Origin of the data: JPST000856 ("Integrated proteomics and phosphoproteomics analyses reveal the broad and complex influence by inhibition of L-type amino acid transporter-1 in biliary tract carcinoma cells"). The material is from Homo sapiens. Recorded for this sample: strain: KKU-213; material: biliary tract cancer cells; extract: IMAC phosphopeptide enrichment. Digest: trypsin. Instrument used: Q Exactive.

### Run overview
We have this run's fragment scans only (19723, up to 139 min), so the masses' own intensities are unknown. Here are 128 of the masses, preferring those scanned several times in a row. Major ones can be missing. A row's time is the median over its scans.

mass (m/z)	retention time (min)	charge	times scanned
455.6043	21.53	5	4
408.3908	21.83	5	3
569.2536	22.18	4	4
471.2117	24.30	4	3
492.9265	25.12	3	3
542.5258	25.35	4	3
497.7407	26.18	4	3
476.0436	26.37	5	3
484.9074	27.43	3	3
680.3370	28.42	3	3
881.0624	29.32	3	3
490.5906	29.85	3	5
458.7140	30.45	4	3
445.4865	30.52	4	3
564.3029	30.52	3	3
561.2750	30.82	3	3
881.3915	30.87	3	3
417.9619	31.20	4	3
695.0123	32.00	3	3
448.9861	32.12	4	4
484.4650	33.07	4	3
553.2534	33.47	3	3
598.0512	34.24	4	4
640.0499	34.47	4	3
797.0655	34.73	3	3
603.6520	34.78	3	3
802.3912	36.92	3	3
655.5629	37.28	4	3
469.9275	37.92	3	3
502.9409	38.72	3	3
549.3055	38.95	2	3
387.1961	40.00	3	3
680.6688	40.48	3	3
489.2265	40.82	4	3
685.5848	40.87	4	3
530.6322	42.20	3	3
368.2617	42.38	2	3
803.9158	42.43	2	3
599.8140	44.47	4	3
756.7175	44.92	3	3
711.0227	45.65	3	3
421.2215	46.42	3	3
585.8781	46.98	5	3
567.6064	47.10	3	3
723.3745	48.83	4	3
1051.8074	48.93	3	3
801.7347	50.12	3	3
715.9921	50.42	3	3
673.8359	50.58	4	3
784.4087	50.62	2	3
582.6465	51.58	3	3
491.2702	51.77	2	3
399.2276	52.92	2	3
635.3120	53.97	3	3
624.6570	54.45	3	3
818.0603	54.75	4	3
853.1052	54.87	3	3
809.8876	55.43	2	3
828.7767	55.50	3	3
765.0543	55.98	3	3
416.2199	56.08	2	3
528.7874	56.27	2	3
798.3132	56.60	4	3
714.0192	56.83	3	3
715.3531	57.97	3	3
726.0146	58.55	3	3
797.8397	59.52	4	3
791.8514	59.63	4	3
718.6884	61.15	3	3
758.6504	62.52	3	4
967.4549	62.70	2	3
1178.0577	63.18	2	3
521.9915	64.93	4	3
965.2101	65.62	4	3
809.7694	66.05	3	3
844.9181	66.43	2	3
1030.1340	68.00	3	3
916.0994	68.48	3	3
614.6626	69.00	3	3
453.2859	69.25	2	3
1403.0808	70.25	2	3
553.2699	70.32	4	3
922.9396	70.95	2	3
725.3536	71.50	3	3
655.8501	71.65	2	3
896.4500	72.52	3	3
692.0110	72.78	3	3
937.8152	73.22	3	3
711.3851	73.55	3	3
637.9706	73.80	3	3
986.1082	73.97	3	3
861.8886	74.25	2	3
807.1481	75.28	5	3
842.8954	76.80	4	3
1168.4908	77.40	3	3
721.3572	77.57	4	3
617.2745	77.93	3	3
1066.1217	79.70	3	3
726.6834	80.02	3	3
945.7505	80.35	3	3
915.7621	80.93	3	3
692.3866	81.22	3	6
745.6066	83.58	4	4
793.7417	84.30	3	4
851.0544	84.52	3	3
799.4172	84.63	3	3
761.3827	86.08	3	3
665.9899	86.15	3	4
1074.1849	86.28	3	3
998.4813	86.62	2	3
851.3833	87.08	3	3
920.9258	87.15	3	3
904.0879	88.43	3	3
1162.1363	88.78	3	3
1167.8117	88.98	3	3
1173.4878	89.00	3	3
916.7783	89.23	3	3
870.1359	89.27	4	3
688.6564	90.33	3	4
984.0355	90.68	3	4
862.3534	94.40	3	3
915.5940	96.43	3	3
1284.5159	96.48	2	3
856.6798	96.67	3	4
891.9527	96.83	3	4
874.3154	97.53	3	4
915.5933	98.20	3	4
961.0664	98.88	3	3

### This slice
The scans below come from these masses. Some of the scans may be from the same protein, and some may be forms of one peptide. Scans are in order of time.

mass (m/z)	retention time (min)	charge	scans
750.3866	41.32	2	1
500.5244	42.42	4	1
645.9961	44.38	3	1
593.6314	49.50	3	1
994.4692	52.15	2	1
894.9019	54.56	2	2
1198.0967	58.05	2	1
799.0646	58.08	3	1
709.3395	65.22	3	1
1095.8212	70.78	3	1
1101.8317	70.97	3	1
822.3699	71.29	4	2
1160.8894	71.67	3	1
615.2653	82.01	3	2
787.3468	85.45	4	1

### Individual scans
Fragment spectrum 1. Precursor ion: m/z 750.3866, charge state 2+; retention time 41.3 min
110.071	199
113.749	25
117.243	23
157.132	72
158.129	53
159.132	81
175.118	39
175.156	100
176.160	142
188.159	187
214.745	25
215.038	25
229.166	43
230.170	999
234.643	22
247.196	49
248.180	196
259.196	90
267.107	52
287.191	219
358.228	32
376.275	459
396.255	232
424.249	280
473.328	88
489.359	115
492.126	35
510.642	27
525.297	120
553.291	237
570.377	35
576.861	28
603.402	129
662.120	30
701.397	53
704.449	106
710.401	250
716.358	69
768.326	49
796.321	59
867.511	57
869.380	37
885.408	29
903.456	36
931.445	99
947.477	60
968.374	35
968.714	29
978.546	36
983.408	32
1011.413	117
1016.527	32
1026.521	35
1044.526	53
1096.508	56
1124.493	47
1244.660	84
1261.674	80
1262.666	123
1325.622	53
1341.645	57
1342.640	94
Candidates, best first:
1. [TMT6plex]-GHEY[Phospho]TNIK[TMT6plex]	0.80
2. [TMT6plex]-GHEYT[Phospho]NIK[TMT6plex]	0.20
Ions assigned (top candidate):
mz,ion
110.071,immonium H
230.170,tag ion
259.196,a1
287.191,b1
376.275,y1
396.255,a2
424.249,b2
489.359,y2
525.297,a3
553.291,b3
603.402,y3
701.397,precursor-H3PO4(2+)
704.449,y4
768.326,a4
796.321,b4
947.477,y5
1011.413,b6
1096.508,a7
1124.493,b7

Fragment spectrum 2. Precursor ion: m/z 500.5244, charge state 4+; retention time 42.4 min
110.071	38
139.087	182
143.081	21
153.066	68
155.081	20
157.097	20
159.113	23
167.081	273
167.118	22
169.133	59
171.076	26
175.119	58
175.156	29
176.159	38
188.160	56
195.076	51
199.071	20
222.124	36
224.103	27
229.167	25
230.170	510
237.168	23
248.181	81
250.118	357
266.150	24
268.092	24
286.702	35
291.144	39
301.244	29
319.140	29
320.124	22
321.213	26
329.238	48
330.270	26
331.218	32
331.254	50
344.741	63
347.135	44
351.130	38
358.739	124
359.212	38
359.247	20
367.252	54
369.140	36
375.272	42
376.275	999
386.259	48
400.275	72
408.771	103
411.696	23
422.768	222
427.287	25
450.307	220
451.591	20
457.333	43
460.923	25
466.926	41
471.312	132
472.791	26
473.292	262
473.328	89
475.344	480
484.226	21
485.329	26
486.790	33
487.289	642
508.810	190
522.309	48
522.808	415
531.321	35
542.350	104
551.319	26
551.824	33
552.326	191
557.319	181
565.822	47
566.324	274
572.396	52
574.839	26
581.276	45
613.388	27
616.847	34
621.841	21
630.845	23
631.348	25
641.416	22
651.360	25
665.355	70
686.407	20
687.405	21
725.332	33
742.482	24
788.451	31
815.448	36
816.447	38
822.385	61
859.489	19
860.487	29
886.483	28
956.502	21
Candidates, best first:
1. [TMT6plex]-EK[TMT6plex]QEASES[Phospho]PVK[TMT6plex]	0.95
Ions assigned:
mz,ion
230.170,tag ion
286.702,y3(2+)
321.213,y4-H3PO4(2+)
331.218,a1
358.739,b2(2+)
359.212,b1
359.247,y1-NH3
376.275,y1
422.768,b3(2+)
457.333,y2-H2O
475.344,y2
487.289,b4(2+)
522.808,b5(2+)
557.319,b6-H2O(2+)
566.324,b6(2+)
572.396,y3
621.841,b7-H2O(2+)
630.845,b7(2+)
631.348,b7(2+) iso1
641.416,y4-H3PO4
665.355,b8-H3PO4(2+)
686.407,internal K[TMT6plex]QEA

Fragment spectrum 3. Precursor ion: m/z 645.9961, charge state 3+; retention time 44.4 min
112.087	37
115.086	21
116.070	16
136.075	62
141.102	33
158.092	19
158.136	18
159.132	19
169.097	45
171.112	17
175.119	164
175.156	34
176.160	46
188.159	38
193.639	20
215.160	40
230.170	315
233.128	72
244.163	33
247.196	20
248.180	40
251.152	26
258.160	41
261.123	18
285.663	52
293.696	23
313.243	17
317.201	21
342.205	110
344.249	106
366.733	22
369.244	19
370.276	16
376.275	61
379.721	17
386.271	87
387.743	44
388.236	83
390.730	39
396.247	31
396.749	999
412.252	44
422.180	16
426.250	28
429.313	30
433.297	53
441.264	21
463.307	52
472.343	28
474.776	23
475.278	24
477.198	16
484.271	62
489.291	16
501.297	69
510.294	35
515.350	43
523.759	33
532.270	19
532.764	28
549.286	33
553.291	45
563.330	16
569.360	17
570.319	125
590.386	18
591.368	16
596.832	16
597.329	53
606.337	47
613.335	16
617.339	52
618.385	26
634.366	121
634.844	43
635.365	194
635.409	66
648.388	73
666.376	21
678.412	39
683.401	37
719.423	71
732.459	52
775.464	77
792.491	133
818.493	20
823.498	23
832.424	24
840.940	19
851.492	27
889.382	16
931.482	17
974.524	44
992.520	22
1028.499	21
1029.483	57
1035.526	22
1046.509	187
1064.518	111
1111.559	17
Candidates, best first:
1. [TMT6plex]-RDS[Phospho]PTYDPYK[TMT6plex]R	0.95
Ions assigned:
mz,ion
112.087,immonium R-NH3
136.075,immonium Y
158.092,y1-NH3
175.119,y1
193.639,b1(2+)
230.170,tag ion
233.128,internal PY-CO
251.152,b2(2+)
261.123,internal PY
285.663,b3-H3PO4(2+)
386.271,b1
388.236,y4-NH3(2+)
396.749,y4(2+)
477.198,internal PTYD
484.271,b2-NH3
501.297,b2
515.350,y2-NH3
523.759,b7-H3PO4(2+)
570.319,b3-H3PO4
613.335,precursor-H3PO4(3+)
634.844,y8(2+)
678.412,y3-NH3
775.464,y4-NH3
792.491,y4
931.482,b6-H3PO4
1046.509,b7-H3PO4

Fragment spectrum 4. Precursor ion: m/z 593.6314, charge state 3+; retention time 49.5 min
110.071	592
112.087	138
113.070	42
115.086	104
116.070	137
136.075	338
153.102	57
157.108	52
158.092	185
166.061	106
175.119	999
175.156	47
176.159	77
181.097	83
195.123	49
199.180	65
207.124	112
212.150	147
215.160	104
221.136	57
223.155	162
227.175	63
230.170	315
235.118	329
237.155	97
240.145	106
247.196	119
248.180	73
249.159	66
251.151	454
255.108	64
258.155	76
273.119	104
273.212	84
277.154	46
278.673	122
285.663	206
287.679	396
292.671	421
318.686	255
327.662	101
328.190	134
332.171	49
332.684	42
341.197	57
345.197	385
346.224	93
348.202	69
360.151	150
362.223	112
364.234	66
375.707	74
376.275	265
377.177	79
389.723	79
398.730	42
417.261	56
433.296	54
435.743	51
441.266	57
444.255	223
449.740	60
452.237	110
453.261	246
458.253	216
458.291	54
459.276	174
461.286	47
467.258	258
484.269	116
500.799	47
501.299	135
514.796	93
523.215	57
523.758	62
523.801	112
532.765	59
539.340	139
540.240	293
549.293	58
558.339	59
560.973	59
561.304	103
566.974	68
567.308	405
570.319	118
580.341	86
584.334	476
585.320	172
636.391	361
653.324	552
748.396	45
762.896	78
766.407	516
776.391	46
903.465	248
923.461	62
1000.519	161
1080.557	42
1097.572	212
Candidates, best first:
1. [TMT6plex]-DRT[Phospho]PPHLLYSDR	0.99
Ions assigned:
mz,ion
110.071,immonium H
112.087,immonium R-NH3
136.075,immonium Y
157.108,y1-H2O
158.092,y1-NH3
175.119,y1
199.180,internal LL-CO
207.124,internal PH-CO
227.175,internal LL
230.170,tag ion
235.118,internal PH
249.159,internal LY-CO
251.151,b2(2+)
273.119,y2-NH3
277.154,internal LY
292.671,b3-H3PO4(2+)
332.171,internal PPH
341.197,b4-H3PO4(2+)
345.197,b1
348.202,internal PHL
360.151,y3-NH3
364.234,internal HLL
377.177,y3
389.723,b5-H3PO4(2+)
452.237,y7(2+)
458.253,b6-H3PO4(2+)
461.286,internal PHLL
484.269,b2-NH3
501.299,b2
514.796,b7-H3PO4(2+)
523.215,y4-NH3
540.240,y4
549.293,y9(2+)
558.339,internal PPHLL
560.973,precursor-H3PO4(3+)
561.304,precursor-H3PO4(3+) iso1
584.334,b3-H3PO4
653.324,y5
748.396,y6-H2O
766.407,y6
903.465,y7
1000.519,y8
1097.572,y9

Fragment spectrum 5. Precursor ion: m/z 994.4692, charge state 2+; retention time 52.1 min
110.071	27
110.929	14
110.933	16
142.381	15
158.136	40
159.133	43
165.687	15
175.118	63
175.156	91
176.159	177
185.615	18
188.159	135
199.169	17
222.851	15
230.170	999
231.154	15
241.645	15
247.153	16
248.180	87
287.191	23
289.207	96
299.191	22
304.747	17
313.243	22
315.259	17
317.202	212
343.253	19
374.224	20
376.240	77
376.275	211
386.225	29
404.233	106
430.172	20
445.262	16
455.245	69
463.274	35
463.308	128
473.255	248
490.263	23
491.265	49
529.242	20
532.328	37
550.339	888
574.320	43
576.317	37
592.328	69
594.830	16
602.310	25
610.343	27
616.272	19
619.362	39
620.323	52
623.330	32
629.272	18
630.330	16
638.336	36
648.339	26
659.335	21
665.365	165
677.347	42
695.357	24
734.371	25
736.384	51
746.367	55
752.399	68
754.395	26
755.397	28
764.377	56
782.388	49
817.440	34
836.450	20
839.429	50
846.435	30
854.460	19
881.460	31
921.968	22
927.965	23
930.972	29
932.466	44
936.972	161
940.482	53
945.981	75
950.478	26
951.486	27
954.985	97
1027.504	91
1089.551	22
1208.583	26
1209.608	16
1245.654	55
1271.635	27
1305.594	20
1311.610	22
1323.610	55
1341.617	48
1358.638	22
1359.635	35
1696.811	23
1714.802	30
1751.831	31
Candidates, best first:
1. [TMT6plex]-SSSFGSVS[Phospho]TSSN[Deamidated]SSK[TMT6plex]	0.90
Ions assigned:
mz,ion
230.170,tag ion
289.207,a1
317.202,b1
376.240,a2
376.275,y1
386.225,b2-H2O
404.233,b2
463.274,a3
463.308,y2
473.255,b3-H2O
491.265,b3
532.328,y3-H2O
550.339,y3
610.343,a4
620.323,b4-H2O
638.336,b4
648.339,y4-NH3
665.365,y4
677.347,b5-H2O
695.357,b5
752.399,y5
754.395,a6
764.377,b6-H2O
782.388,b6
839.429,y6
881.460,b7
940.482,y7
950.478,b8-H3PO4
951.486,b8-H3PO4 iso1

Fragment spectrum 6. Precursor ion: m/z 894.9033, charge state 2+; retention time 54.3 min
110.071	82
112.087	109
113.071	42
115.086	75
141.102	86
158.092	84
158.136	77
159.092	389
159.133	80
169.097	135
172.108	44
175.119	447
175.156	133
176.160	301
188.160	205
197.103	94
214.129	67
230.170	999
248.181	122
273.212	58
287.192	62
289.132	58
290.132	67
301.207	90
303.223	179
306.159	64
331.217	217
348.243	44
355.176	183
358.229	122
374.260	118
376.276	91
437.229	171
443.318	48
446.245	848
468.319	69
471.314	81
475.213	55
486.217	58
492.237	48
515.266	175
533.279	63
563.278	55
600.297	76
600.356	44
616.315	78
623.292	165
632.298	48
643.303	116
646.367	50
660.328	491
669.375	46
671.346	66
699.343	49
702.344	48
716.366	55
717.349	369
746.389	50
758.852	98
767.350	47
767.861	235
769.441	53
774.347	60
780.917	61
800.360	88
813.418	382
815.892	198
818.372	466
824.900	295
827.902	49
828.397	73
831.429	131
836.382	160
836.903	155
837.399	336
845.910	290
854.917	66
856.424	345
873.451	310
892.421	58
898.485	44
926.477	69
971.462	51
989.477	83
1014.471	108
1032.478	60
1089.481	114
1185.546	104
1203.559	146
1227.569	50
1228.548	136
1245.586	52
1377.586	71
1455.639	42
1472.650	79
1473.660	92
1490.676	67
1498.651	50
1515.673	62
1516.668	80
Candidates, best first:
1. [TMT6plex]-TDSTS[Phospho]DGRPAWMR	0.60
2. [TMT6plex]-TDST[Phospho]SDGRPAWMR	0.30
3. [TMT6plex]-TDS[Phospho]TSDGRPAWMR	0.05
Ions assigned (top candidate):
mz,ion
112.087,immonium R-NH3
158.092,y1-NH3
159.092,immonium W
175.119,y1
230.170,tag ion
289.132,y2-NH3
303.223,a1
306.159,y2
331.217,b1
355.176,internal PAW
437.229,y7(2+)
446.245,b2
475.213,y3-NH3
486.217,internal PAWM
492.237,y3
515.266,b3-H2O
533.279,b3
563.278,y4
600.297,b10-H3PO4(2+)
616.315,b4-H2O
623.292,y11-H3PO4(2+)
643.303,y5-NH3
660.328,y5
758.852,b12-H3PO4(2+)
818.372,b6-H3PO4
845.910,precursor-H3PO4(2+)
856.424,y7-NH3
873.451,y7
1245.586,y11-H3PO4

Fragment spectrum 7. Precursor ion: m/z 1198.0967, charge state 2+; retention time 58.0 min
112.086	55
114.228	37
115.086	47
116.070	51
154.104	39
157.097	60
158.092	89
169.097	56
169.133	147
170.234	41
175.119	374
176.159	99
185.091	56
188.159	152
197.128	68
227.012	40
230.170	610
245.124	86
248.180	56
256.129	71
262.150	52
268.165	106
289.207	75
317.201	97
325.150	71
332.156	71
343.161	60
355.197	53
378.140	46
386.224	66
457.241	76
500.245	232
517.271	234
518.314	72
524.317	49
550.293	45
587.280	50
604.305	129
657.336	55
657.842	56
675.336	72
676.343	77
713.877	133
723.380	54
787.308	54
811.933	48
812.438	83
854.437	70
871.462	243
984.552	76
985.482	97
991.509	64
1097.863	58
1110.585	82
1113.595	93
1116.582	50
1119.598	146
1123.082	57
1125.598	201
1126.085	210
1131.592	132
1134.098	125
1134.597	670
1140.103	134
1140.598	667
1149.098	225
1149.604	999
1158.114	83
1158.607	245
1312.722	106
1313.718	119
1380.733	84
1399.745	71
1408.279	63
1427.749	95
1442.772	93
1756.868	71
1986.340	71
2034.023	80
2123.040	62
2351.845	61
Candidates, best first:
1. [TMT6plex]-SS[Phospho]RGQEEISGALPVASPASSR	0.80
2. [TMT6plex]-SSRGQEEIS[Phospho]GALPVASPASSR	0.10
3. [TMT6plex]-S[Phospho]SRGQEEISGALPVASPASSR	0.05
Ions assigned (top candidate):
mz,ion
112.086,immonium R-NH3
158.092,y1-NH3
175.119,y1
230.170,tag ion
245.124,y2-NH3
256.129,internal ASP
262.150,y2
268.165,internal PVA
289.207,a1
317.201,b1
332.156,y3-NH3
343.161,internal SPAS
355.197,internal PVAS
386.224,b2-H3PO4
500.245,y5-NH3
517.271,y5
587.280,y6-NH3
604.305,y6
657.336,y7-H2O
675.336,y7
713.877,b12-H3PO4(2+)
811.933,b14-H3PO4(2+)
812.438,b14-H3PO4(2+) iso1
854.437,y9-NH3
871.462,y9
984.552,y10
985.482,b7-H3PO4
1149.098,precursor-H3PO4(2+)
1312.722,y14
1313.718,y14 iso1

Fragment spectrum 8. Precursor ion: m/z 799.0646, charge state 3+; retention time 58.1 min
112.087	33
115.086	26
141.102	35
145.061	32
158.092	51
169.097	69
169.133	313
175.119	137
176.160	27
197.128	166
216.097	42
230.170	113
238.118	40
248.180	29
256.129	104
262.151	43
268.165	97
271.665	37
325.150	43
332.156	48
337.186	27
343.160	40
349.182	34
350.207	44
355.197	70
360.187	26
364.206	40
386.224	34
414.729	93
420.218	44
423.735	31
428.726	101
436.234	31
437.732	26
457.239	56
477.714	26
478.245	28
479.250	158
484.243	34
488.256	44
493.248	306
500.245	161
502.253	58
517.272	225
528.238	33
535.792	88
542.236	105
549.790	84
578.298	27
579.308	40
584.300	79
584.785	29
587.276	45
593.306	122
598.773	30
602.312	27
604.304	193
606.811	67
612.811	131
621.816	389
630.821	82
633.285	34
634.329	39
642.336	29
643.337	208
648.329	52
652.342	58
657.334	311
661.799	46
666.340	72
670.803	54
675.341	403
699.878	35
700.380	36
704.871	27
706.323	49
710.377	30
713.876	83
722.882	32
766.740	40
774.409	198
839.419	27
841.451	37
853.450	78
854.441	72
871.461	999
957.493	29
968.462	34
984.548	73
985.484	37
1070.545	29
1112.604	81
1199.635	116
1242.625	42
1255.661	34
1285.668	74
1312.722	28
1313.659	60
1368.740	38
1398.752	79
Candidates, best first:
1. [TMT6plex]-S[Phospho]SRGQEEISGALPVASPASSR	0.70
2. [TMT6plex]-SS[Phospho]RGQEEISGALPVASPASSR	0.30
Ions assigned (top candidate):
mz,ion
112.087,immonium R-NH3
141.102,internal PA-CO
145.061,internal SG
158.092,y1-NH3
169.097,internal PA
169.133,internal PV-CO
175.119,y1
197.128,internal PV
216.097,internal SGA
230.170,tag ion
238.118,internal ASP-H2O
256.129,internal ASP
262.151,y2
268.165,internal PVA
271.665,b3-H3PO4(2+)
332.156,y3-NH3
343.160,internal SPAS
349.182,y3
355.197,internal PVAS
364.206,b5-H3PO4(2+)
386.224,b2-H3PO4
420.218,y4
428.726,b6-H3PO4(2+)
436.234,y9(2+)
477.714,b6(2+)
493.248,b7-H3PO4(2+)
500.245,y5-NH3
517.272,y5
542.236,b7(2+)
549.790,b8-H3PO4(2+)
587.276,y6-NH3
593.306,b9-H3PO4(2+)
598.773,b8(2+)
604.304,y6
621.816,b10-H3PO4(2+)
633.285,b9-H2O(2+)
657.334,y7-H2O
661.799,b10-H2O(2+)
670.803,b10(2+)
675.341,y7
706.323,b11(2+)
713.876,b12-H3PO4(2+)
774.409,y8
853.450,y9-H2O
854.441,y9-NH3
871.461,y9
984.548,y10
985.484,b7-H3PO4
1112.604,y12
1199.635,y13
1242.625,b10-H3PO4
1312.722,y14
1313.659,b11-H3PO4

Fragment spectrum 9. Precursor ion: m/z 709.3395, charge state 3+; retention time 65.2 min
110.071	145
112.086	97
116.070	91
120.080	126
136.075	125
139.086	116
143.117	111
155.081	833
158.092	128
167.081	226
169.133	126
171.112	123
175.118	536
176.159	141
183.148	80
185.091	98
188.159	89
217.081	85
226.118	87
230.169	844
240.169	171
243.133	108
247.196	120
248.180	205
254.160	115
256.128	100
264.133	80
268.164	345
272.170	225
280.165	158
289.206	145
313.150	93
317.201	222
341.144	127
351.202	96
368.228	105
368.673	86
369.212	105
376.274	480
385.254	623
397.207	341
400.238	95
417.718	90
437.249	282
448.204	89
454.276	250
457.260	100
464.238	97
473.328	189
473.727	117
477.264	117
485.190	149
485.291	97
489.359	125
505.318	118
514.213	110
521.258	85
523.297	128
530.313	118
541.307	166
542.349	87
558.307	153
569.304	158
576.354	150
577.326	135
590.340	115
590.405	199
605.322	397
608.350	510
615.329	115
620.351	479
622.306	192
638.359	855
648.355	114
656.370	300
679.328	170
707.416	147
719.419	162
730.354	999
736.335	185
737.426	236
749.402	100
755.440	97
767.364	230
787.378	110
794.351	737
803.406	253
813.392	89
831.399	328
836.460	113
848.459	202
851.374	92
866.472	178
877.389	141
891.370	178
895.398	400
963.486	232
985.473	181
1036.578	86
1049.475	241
Candidates, best first:
1. [TMT6plex]-SM[Oxidation]GTGDTPGLEVPSS[Phospho]PLR	0.95
Ions assigned:
mz,ion
112.086,immonium R-NH3
158.092,y1-NH3
175.118,y1
230.169,tag ion
256.128,internal TPG
268.164,internal PGL
289.206,a1
317.201,b1
368.228,y3-NH3
368.673,y6(2+)
369.212,y7-H3PO4(2+)
385.254,y3
397.207,internal PGLE
400.238,b2-CH4SO
454.276,y4-H3PO4
457.260,b3-CH4SO
464.238,b2
473.727,y8-H2O(2+)
521.258,b3
541.307,y5-H3PO4
558.307,b4-CH4SO
615.329,b5-CH4SO
622.306,b4
638.359,y6-H3PO4
679.328,b5
730.354,b6-CH4SO
736.335,y6
737.426,y7-H3PO4
794.351,b6
831.399,b7-CH4SO
866.472,y8-H3PO4
877.389,b7-H2O
895.398,b7
985.473,b9-CH4SO
1036.578,y10-H3PO4
1049.475,b9

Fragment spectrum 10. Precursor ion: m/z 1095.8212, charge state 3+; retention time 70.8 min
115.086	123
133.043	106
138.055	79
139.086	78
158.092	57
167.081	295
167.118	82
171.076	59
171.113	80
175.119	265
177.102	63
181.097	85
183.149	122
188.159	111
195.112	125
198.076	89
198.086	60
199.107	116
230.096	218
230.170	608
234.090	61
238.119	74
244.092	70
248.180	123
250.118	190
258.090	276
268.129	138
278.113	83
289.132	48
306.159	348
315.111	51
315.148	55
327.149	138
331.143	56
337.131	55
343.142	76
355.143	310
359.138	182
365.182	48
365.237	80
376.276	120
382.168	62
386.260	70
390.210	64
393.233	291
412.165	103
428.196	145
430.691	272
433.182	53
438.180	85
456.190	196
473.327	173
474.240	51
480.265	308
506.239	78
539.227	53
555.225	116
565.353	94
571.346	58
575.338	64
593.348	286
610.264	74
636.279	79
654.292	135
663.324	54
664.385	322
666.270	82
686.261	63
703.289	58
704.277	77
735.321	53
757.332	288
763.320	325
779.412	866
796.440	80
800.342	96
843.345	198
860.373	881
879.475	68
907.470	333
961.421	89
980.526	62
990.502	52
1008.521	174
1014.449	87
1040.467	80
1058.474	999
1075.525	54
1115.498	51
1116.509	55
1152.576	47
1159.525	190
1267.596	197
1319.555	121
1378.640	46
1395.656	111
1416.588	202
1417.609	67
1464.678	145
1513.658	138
Candidates, best first:
1. [TMT6plex]-YSLADQTSGDQS[Phospho]PLPPC[Carbamidomethyl]TPTPPC[Carbamidomethyl]AEMR	0.99
Ions assigned:
mz,ion
133.043,immonium C(cam)
158.092,y1-NH3
167.118,internal PP-CO
171.113,internal TP-CO
175.119,y1
181.097,internal TP-H2O
195.112,internal PP
199.107,internal TP
230.096,internal PC[Carbamidomethyl]-CO
230.170,tag ion
244.092,internal DQ
258.090,internal PC[Carbamidomethyl]
289.132,y2-NH3
306.159,y2
355.143,internal PPC[Carbamidomethyl]
359.138,internal PC[Carbamidomethyl]T
365.237,a1
382.168,y6(2+)
393.233,b1
430.691,y7(2+)
456.190,internal PPC[Carbamidomethyl]T
480.265,b2
506.239,y4
555.225,internal PPC[Carbamidomethyl]AE
565.353,a3
575.338,b3-H2O
593.348,b3
654.292,internal PPC[Carbamidomethyl]TPT
664.385,b4
666.270,y5
686.261,internal PPC[Carbamidomethyl]AEM
757.332,y13(2+)
763.320,y6
779.412,b5
843.345,y7-NH3
860.373,y7
879.475,a6
907.470,b6
961.421,y8
980.526,a7
990.502,b7-H2O
1008.521,b7
1040.467,y9-H2O
1058.474,y9
1152.576,b9
1159.525,y10
1267.596,b10
1319.555,y11
1378.640,b11-NH3
1395.656,b11
1464.678,b12-H3PO4
1513.658,y13

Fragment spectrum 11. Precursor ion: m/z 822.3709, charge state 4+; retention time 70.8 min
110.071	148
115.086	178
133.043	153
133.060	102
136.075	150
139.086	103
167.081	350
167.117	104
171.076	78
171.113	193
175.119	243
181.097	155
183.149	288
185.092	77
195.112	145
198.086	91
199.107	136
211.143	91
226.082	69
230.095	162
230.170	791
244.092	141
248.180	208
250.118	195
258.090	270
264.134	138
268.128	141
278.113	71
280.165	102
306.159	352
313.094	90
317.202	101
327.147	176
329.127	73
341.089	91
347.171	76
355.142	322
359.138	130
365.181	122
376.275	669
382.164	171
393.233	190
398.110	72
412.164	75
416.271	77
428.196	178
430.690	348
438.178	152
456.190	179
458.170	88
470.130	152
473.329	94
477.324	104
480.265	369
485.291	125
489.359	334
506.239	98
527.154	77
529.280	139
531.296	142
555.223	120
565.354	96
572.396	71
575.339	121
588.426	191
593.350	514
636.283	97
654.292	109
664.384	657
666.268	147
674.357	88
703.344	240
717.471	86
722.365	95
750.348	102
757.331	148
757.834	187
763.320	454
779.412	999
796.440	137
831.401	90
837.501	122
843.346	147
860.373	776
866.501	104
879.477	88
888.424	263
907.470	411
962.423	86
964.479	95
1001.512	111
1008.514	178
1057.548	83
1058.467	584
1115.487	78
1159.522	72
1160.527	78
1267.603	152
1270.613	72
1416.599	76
Candidates, best first:
1. [TMT6plex]-YSLADQTSGDQS[Phospho]PLPPC[Carbamidomethyl]TPTPPC[Carbamidomethyl]AEMR selected as M+1	0.95
Ions assigned:
mz,ion
133.043,immonium C(cam)
136.075,immonium Y
175.119,y1
230.170,tag ion
306.159,y2
329.127,internal PC[Carbamidomethyl]A
355.142,internal PPC[Carbamidomethyl]
359.138,internal PC[Carbamidomethyl]T
382.164,y6(2+)
393.233,b1
430.690,y7(2+)
456.190,internal PPC[Carbamidomethyl]T
458.170,internal PC[Carbamidomethyl]AE
480.265,b2
506.239,y4
555.223,internal PPC[Carbamidomethyl]AE
565.354,a3
575.339,b3-H2O
593.350,b3
654.292,internal PPC[Carbamidomethyl]TPT
664.384,b4
666.268,y5
757.331,y13(2+)
757.834,y13(2+) iso1
763.320,y6
779.412,b5
843.346,y7-NH3
860.373,y7
879.477,a6
907.470,b6
1008.514,b7
1058.467,y9
1159.522,y10
1160.527,y10 iso1
1267.603,b10
1416.599,y12

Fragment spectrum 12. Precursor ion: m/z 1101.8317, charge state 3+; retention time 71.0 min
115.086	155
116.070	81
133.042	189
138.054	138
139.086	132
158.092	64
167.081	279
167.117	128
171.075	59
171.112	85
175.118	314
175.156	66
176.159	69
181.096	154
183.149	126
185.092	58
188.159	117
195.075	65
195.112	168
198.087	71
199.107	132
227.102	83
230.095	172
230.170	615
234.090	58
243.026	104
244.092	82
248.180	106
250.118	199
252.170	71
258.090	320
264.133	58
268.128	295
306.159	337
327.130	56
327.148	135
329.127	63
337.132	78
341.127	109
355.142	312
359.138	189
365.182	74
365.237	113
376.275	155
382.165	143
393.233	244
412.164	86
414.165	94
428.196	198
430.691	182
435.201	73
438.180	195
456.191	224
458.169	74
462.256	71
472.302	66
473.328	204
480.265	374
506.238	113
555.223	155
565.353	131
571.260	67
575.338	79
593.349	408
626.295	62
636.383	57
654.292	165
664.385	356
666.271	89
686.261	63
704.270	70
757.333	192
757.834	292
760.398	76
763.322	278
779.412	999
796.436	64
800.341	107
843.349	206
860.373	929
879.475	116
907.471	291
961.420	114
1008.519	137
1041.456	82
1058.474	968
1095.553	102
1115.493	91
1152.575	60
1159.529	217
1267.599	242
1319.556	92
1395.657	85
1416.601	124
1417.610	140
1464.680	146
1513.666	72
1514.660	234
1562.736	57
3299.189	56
Candidates, best first:
1. [TMT6plex]-YSLADQTSGDQS[Phospho]P[Oxidation]LPPC[Carbamidomethyl]TPTPPC[Carbamidomethyl]AEMR selected as M+2	0.98
Ions assigned:
mz,ion
133.042,immonium C(cam)
158.092,y1-NH3
167.117,internal PP-CO
171.112,internal TP-CO
175.118,y1
181.096,internal TP-H2O
195.112,internal PP
199.107,internal TP
230.095,internal PC[Carbamidomethyl]-CO
230.170,tag ion
244.092,internal DQ
258.090,internal PC[Carbamidomethyl]
306.159,y2
329.127,internal PC[Carbamidomethyl]A
341.127,internal PC[Carbamidomethyl]T-H2O
355.142,internal PPC[Carbamidomethyl]
359.138,internal PC[Carbamidomethyl]T
365.237,a1
382.165,y6(2+)
393.233,b1
430.691,y7(2+)
435.201,y3
456.191,internal PPC[Carbamidomethyl]T
458.169,internal PC[Carbamidomethyl]AE
462.256,b2-H2O
480.265,b2
506.238,y4
555.223,internal PPC[Carbamidomethyl]AE
565.353,a3
571.260,y10-H2O(2+)
575.338,b3-H2O
593.349,b3
654.292,internal PPC[Carbamidomethyl]TPT
664.385,b4
666.271,y5
686.261,internal PPC[Carbamidomethyl]AEM
757.333,y13(2+)
757.834,y13(2+) iso1
763.322,y6
779.412,b5
843.349,y7-NH3
860.373,y7
879.475,a6
907.471,b6
961.420,y8
1008.519,b7
1041.456,y9-NH3
1058.474,y9
1095.553,b8
1152.575,b9
1159.529,y10
1267.599,b10
1319.556,y11
1395.657,b11
1416.601,y12
1417.610,y12 iso1
1464.680,b12-H3PO4
1513.666,y13
1514.660,y13 iso1

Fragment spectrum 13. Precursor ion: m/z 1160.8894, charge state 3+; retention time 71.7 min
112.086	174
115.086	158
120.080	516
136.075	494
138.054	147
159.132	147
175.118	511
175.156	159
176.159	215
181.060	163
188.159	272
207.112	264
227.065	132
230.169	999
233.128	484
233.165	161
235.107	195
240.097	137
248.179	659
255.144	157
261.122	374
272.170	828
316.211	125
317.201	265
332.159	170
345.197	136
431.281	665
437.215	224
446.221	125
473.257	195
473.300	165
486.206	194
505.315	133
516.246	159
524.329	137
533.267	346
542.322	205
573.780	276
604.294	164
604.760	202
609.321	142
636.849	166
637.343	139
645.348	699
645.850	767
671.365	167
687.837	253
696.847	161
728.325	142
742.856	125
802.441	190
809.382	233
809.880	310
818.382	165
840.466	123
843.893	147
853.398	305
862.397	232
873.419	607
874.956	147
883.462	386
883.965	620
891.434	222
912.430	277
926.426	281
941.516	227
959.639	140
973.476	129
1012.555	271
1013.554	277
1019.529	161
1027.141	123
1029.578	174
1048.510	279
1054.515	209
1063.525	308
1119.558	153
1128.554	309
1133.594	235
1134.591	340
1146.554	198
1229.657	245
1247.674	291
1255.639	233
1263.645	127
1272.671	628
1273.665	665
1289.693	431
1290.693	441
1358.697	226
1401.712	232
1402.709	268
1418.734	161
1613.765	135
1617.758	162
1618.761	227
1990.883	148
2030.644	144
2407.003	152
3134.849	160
Candidates, best first:
1. [TMT6plex]-SRSESDVSS[Phospho]VEQDSFIEPYATTSQLRPR	0.55
2. [TMT6plex]-SRSESDVS[Phospho]SVEQDSFIEPYATTSQLRPR	0.15
3. [TMT6plex]-SRS[Phospho]ESDVSSVEQDSFIEPYATTSQLRPR	0.10
4. [TMT6plex]-SRSES[Phospho]DVSSVEQDSFIEPYATTSQLRPR	0.05
Ions assigned (top candidate):
mz,ion
112.086,immonium R-NH3
120.080,immonium F
136.075,immonium Y
175.118,y1
230.169,tag ion
255.144,y2-NH3
272.170,y2
317.201,b1
332.159,internal PYA
437.215,b6-H2O(2+)
446.221,b6(2+)
473.300,b2
524.329,y4-NH3
542.322,b3-H2O
573.780,b9-H3PO4(2+)
645.348,y11(2+)
645.850,y11(2+) iso1
671.365,b4-H2O
687.837,b11-H3PO4(2+)
809.382,b13-H3PO4(2+)
809.880,b13-H3PO4(2+) iso1
840.466,y7-NH3
873.419,b6-H2O
874.956,y15-NH3(2+)
883.462,y15(2+)
883.965,y15(2+) iso1
891.434,b6
926.426,b15-H3PO4(2+)
941.516,y8-NH3
973.476,b7-NH3
1012.555,y9-NH3
1013.554,y9-NH3 iso1
1029.578,y9
1146.554,b9-H3PO4
1272.671,y11-NH3
1273.665,y11-NH3 iso1
1289.693,y11
1290.693,y11 iso1
1401.712,y12-NH3
1402.709,y12-NH3 iso1
1418.734,y12
1617.758,b13-H3PO4
1618.761,b13-H3PO4 iso1

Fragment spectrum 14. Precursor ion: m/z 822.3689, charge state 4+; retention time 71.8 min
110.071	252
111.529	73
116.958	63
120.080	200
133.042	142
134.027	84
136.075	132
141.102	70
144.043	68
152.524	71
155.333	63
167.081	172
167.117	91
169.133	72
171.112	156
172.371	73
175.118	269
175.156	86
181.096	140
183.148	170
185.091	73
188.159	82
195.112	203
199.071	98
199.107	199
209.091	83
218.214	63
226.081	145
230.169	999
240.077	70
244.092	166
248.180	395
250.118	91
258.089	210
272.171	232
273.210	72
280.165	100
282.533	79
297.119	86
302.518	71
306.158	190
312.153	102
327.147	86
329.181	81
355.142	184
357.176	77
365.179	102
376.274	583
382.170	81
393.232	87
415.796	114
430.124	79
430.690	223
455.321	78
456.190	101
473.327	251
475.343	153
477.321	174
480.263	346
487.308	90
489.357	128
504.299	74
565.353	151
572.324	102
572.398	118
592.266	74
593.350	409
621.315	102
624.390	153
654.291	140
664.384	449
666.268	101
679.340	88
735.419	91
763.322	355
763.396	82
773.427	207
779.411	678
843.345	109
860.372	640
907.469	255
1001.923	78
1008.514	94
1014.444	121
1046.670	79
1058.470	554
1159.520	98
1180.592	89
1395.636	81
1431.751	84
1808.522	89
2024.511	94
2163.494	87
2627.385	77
Candidates, best first:
1. [TMT6plex]-YSLADQTSGDQS[Phospho]PLPPC[Carbamidomethyl]TPTPPC[Carbamidomethyl]AEMR selected as M+1	0.70
2. [TMT6plex]-YSLADQTS[Phospho]GDQSPLPPC[Carbamidomethyl]TPTPPC[Carbamidomethyl]AEMR selected as M+1	0.20
3. [TMT6plex]-YSLADQTSGDQSPLPPC[Carbamidomethyl]T[Phospho]PTPPC[Carbamidomethyl]AEMR selected as M+1	0.05
Ions assigned (top candidate):
mz,ion
133.042,immonium C(cam)
136.075,immonium Y
175.118,y1
230.169,tag ion
306.158,y2
355.142,internal PPC[Carbamidomethyl]
393.232,b1
430.690,y7(2+)
456.190,internal PPC[Carbamidomethyl]T
480.263,b2
565.353,a3
593.350,b3
654.291,internal PPC[Carbamidomethyl]TPT
664.384,b4
666.268,y5
763.322,y6
779.411,b5
843.345,y7-NH3
860.372,y7
907.469,b6
1008.514,b7
1058.470,y9
1159.520,y10

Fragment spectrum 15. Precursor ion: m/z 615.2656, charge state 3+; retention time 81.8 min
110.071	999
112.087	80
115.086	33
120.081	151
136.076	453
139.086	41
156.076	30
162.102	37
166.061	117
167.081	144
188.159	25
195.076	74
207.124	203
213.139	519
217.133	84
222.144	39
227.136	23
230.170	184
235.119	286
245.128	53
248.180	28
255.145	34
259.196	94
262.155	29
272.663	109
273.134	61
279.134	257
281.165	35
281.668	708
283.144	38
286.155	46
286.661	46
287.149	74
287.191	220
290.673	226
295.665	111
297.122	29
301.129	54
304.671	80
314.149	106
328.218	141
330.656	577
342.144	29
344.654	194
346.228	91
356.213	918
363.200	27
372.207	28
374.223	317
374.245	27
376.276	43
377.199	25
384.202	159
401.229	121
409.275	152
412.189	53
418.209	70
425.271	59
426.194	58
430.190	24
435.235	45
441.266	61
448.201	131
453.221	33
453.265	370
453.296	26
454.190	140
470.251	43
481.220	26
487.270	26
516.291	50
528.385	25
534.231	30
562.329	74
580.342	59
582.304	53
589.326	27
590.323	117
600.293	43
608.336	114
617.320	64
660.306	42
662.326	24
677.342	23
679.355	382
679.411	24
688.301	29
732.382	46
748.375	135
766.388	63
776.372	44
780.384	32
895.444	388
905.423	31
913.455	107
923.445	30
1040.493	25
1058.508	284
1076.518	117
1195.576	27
Candidates, best first:
1. [TMT6plex]-GS[Phospho]PHYFS[Phospho]PFRPY	0.99
Ions assigned:
mz,ion
110.071,immonium H
112.087,immonium R-NH3
120.081,immonium F
136.076,immonium Y
207.124,internal PH-CO
217.133,internal PF-CO
230.170,tag ion
235.119,internal PH
245.128,internal PF
259.196,a1
273.134,internal HY-CO
279.134,y2
283.144,y4-NH3(2+)
287.191,b1
295.665,b4-H3PO4(2+)
301.129,internal HY
344.654,b4(2+)
356.213,b2-H3PO4
377.199,b5-H3PO4(2+)
401.229,internal PFR
418.209,y3-NH3
435.235,y3
448.201,internal HYF
453.265,b3-H3PO4
454.190,b2
534.231,b7-H3PO4(2+)
582.304,y4
590.323,b4-H3PO4
660.306,a4
662.326,y5-NH3
679.355,y5
688.301,b4
748.375,y6-H3PO4
895.444,y7-H3PO4
1058.508,y8-H3PO4
1195.576,y9-H3PO4

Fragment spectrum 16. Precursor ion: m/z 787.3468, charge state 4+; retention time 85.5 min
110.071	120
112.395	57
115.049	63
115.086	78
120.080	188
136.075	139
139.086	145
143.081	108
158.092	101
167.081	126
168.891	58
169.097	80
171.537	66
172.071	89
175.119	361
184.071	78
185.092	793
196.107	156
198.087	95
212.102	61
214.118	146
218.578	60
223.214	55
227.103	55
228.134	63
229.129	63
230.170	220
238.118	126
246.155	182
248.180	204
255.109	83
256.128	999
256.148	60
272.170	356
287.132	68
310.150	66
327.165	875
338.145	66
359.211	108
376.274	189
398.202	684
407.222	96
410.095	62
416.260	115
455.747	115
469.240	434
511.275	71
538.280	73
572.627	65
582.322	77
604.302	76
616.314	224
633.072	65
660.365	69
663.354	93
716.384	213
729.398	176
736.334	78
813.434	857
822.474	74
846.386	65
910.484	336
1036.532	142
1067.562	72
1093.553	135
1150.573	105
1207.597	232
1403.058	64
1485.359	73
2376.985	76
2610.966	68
Candidates, best first:
1. [Acetyl]-AAAAAALSGAGT[Phospho]PPAGGGAGGGGAGGGGS[Phospho]PPGGWAVAR	0.75
2. [Acetyl]-AAAAAALS[Phospho]GAGTPPAGGGAGGGGAGGGGS[Phospho]PPGGWAVAR	0.15
Ions assigned (top candidate):
mz,ion
115.049,internal GG
115.086,internal AA-CO
143.081,internal AA
158.092,y1-NH3
167.081,b2-H2O
169.097,internal PA
172.071,internal GGG
175.119,y1
185.092,b2
212.102,internal PGG
214.118,internal AAA
228.134,a3
229.129,y2-NH3
238.118,b3-H2O
246.155,y2
256.128,b3
327.165,b4
398.202,b5
407.222,y8(2+)
416.260,y4
455.747,y9(2+)
469.240,b6
582.322,b7
604.302,y14-H3PO4(2+)
716.384,y7
813.434,y8
910.484,y9
1036.532,y11-H3PO4
1093.553,y12-H3PO4
1150.573,y13-H3PO4
1207.597,y14-H3PO4

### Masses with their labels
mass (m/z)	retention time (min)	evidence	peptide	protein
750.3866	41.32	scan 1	[TMT6plex]-GHEY[Phospho]TNIK[TMT6plex] (site uncertain)	PTPN11
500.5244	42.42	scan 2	[TMT6plex]-EK[TMT6plex]QEASES[Phospho]PVK[TMT6plex]	FOXK2
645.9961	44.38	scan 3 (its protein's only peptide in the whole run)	[TMT6plex]-RDS[Phospho]PTYDPYK[TMT6plex]R	CLASRP (rests on one peptide)
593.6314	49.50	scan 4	[TMT6plex]-DRT[Phospho]PPHLLYSDR	RBM15B
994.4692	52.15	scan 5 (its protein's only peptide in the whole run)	[TMT6plex]-SSSFGSVS[Phospho]TSSN[Deamidated]SSK[TMT6plex]	SNX16 (rests on one peptide)
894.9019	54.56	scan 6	[TMT6plex]-TDSTS[Phospho]DGRPAWMR (site uncertain)	DYNC1H1
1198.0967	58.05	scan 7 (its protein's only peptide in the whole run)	[TMT6plex]-SS[Phospho]RGQEEISGALPVASPASSR (site uncertain)	MTRR (rests on one peptide)
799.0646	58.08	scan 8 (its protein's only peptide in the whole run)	[TMT6plex]-S[Phospho]SRGQEEISGALPVASPASSR (site uncertain)	MTRR (rests on one peptide)
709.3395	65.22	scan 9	[TMT6plex]-SM[Oxidation]GTGDTPGLEVPSS[Phospho]PLR	ZC3HC1
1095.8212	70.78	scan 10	[TMT6plex]-YSLADQTSGDQS[Phospho]PLPPC[Carbamidomethyl]TPTPPC[Carbamidomethyl]AEMR	PTPN11
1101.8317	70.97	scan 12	[TMT6plex]-YSLADQTSGDQS[Phospho]P[Oxidation]LPPC[Carbamidomethyl]TPTPPC[Carbamidomethyl]AEMR selected as M+2	PTPN11
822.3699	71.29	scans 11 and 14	[TMT6plex]-YSLADQTSGDQS[Phospho]PLPPC[Carbamidomethyl]TPTPPC[Carbamidomethyl]AEMR selected as M+1	PTPN11
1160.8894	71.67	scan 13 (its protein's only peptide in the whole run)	[TMT6plex]-SRSESDVSS[Phospho]VEQDSFIEPYATTSQLRPR (site uncertain)	CEP89 (rests on one peptide)
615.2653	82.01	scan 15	[TMT6plex]-GS[Phospho]PHYFS[Phospho]PFRPY	SRSF9
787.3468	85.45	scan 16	[Acetyl]-AAAAAALSGAGT[Phospho]PPAGGGAGGGGAGGGGS[Phospho]PPGGWAVAR (site uncertain)	FOXK2

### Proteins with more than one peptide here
- Scans 1, 10, 11, 12 and 14: 2 peptides of Tyrosine-protein phosphatase non-receptor type 11 (PTPN11, Q06124). These scans cover residues 539-573 of its 593 residues.
- Scans 2 and 16: 2 peptides of Forkhead box protein K2 (FOXK2, Q01167). These scans cover residues 2-39 and 163-173 of its 660 residues.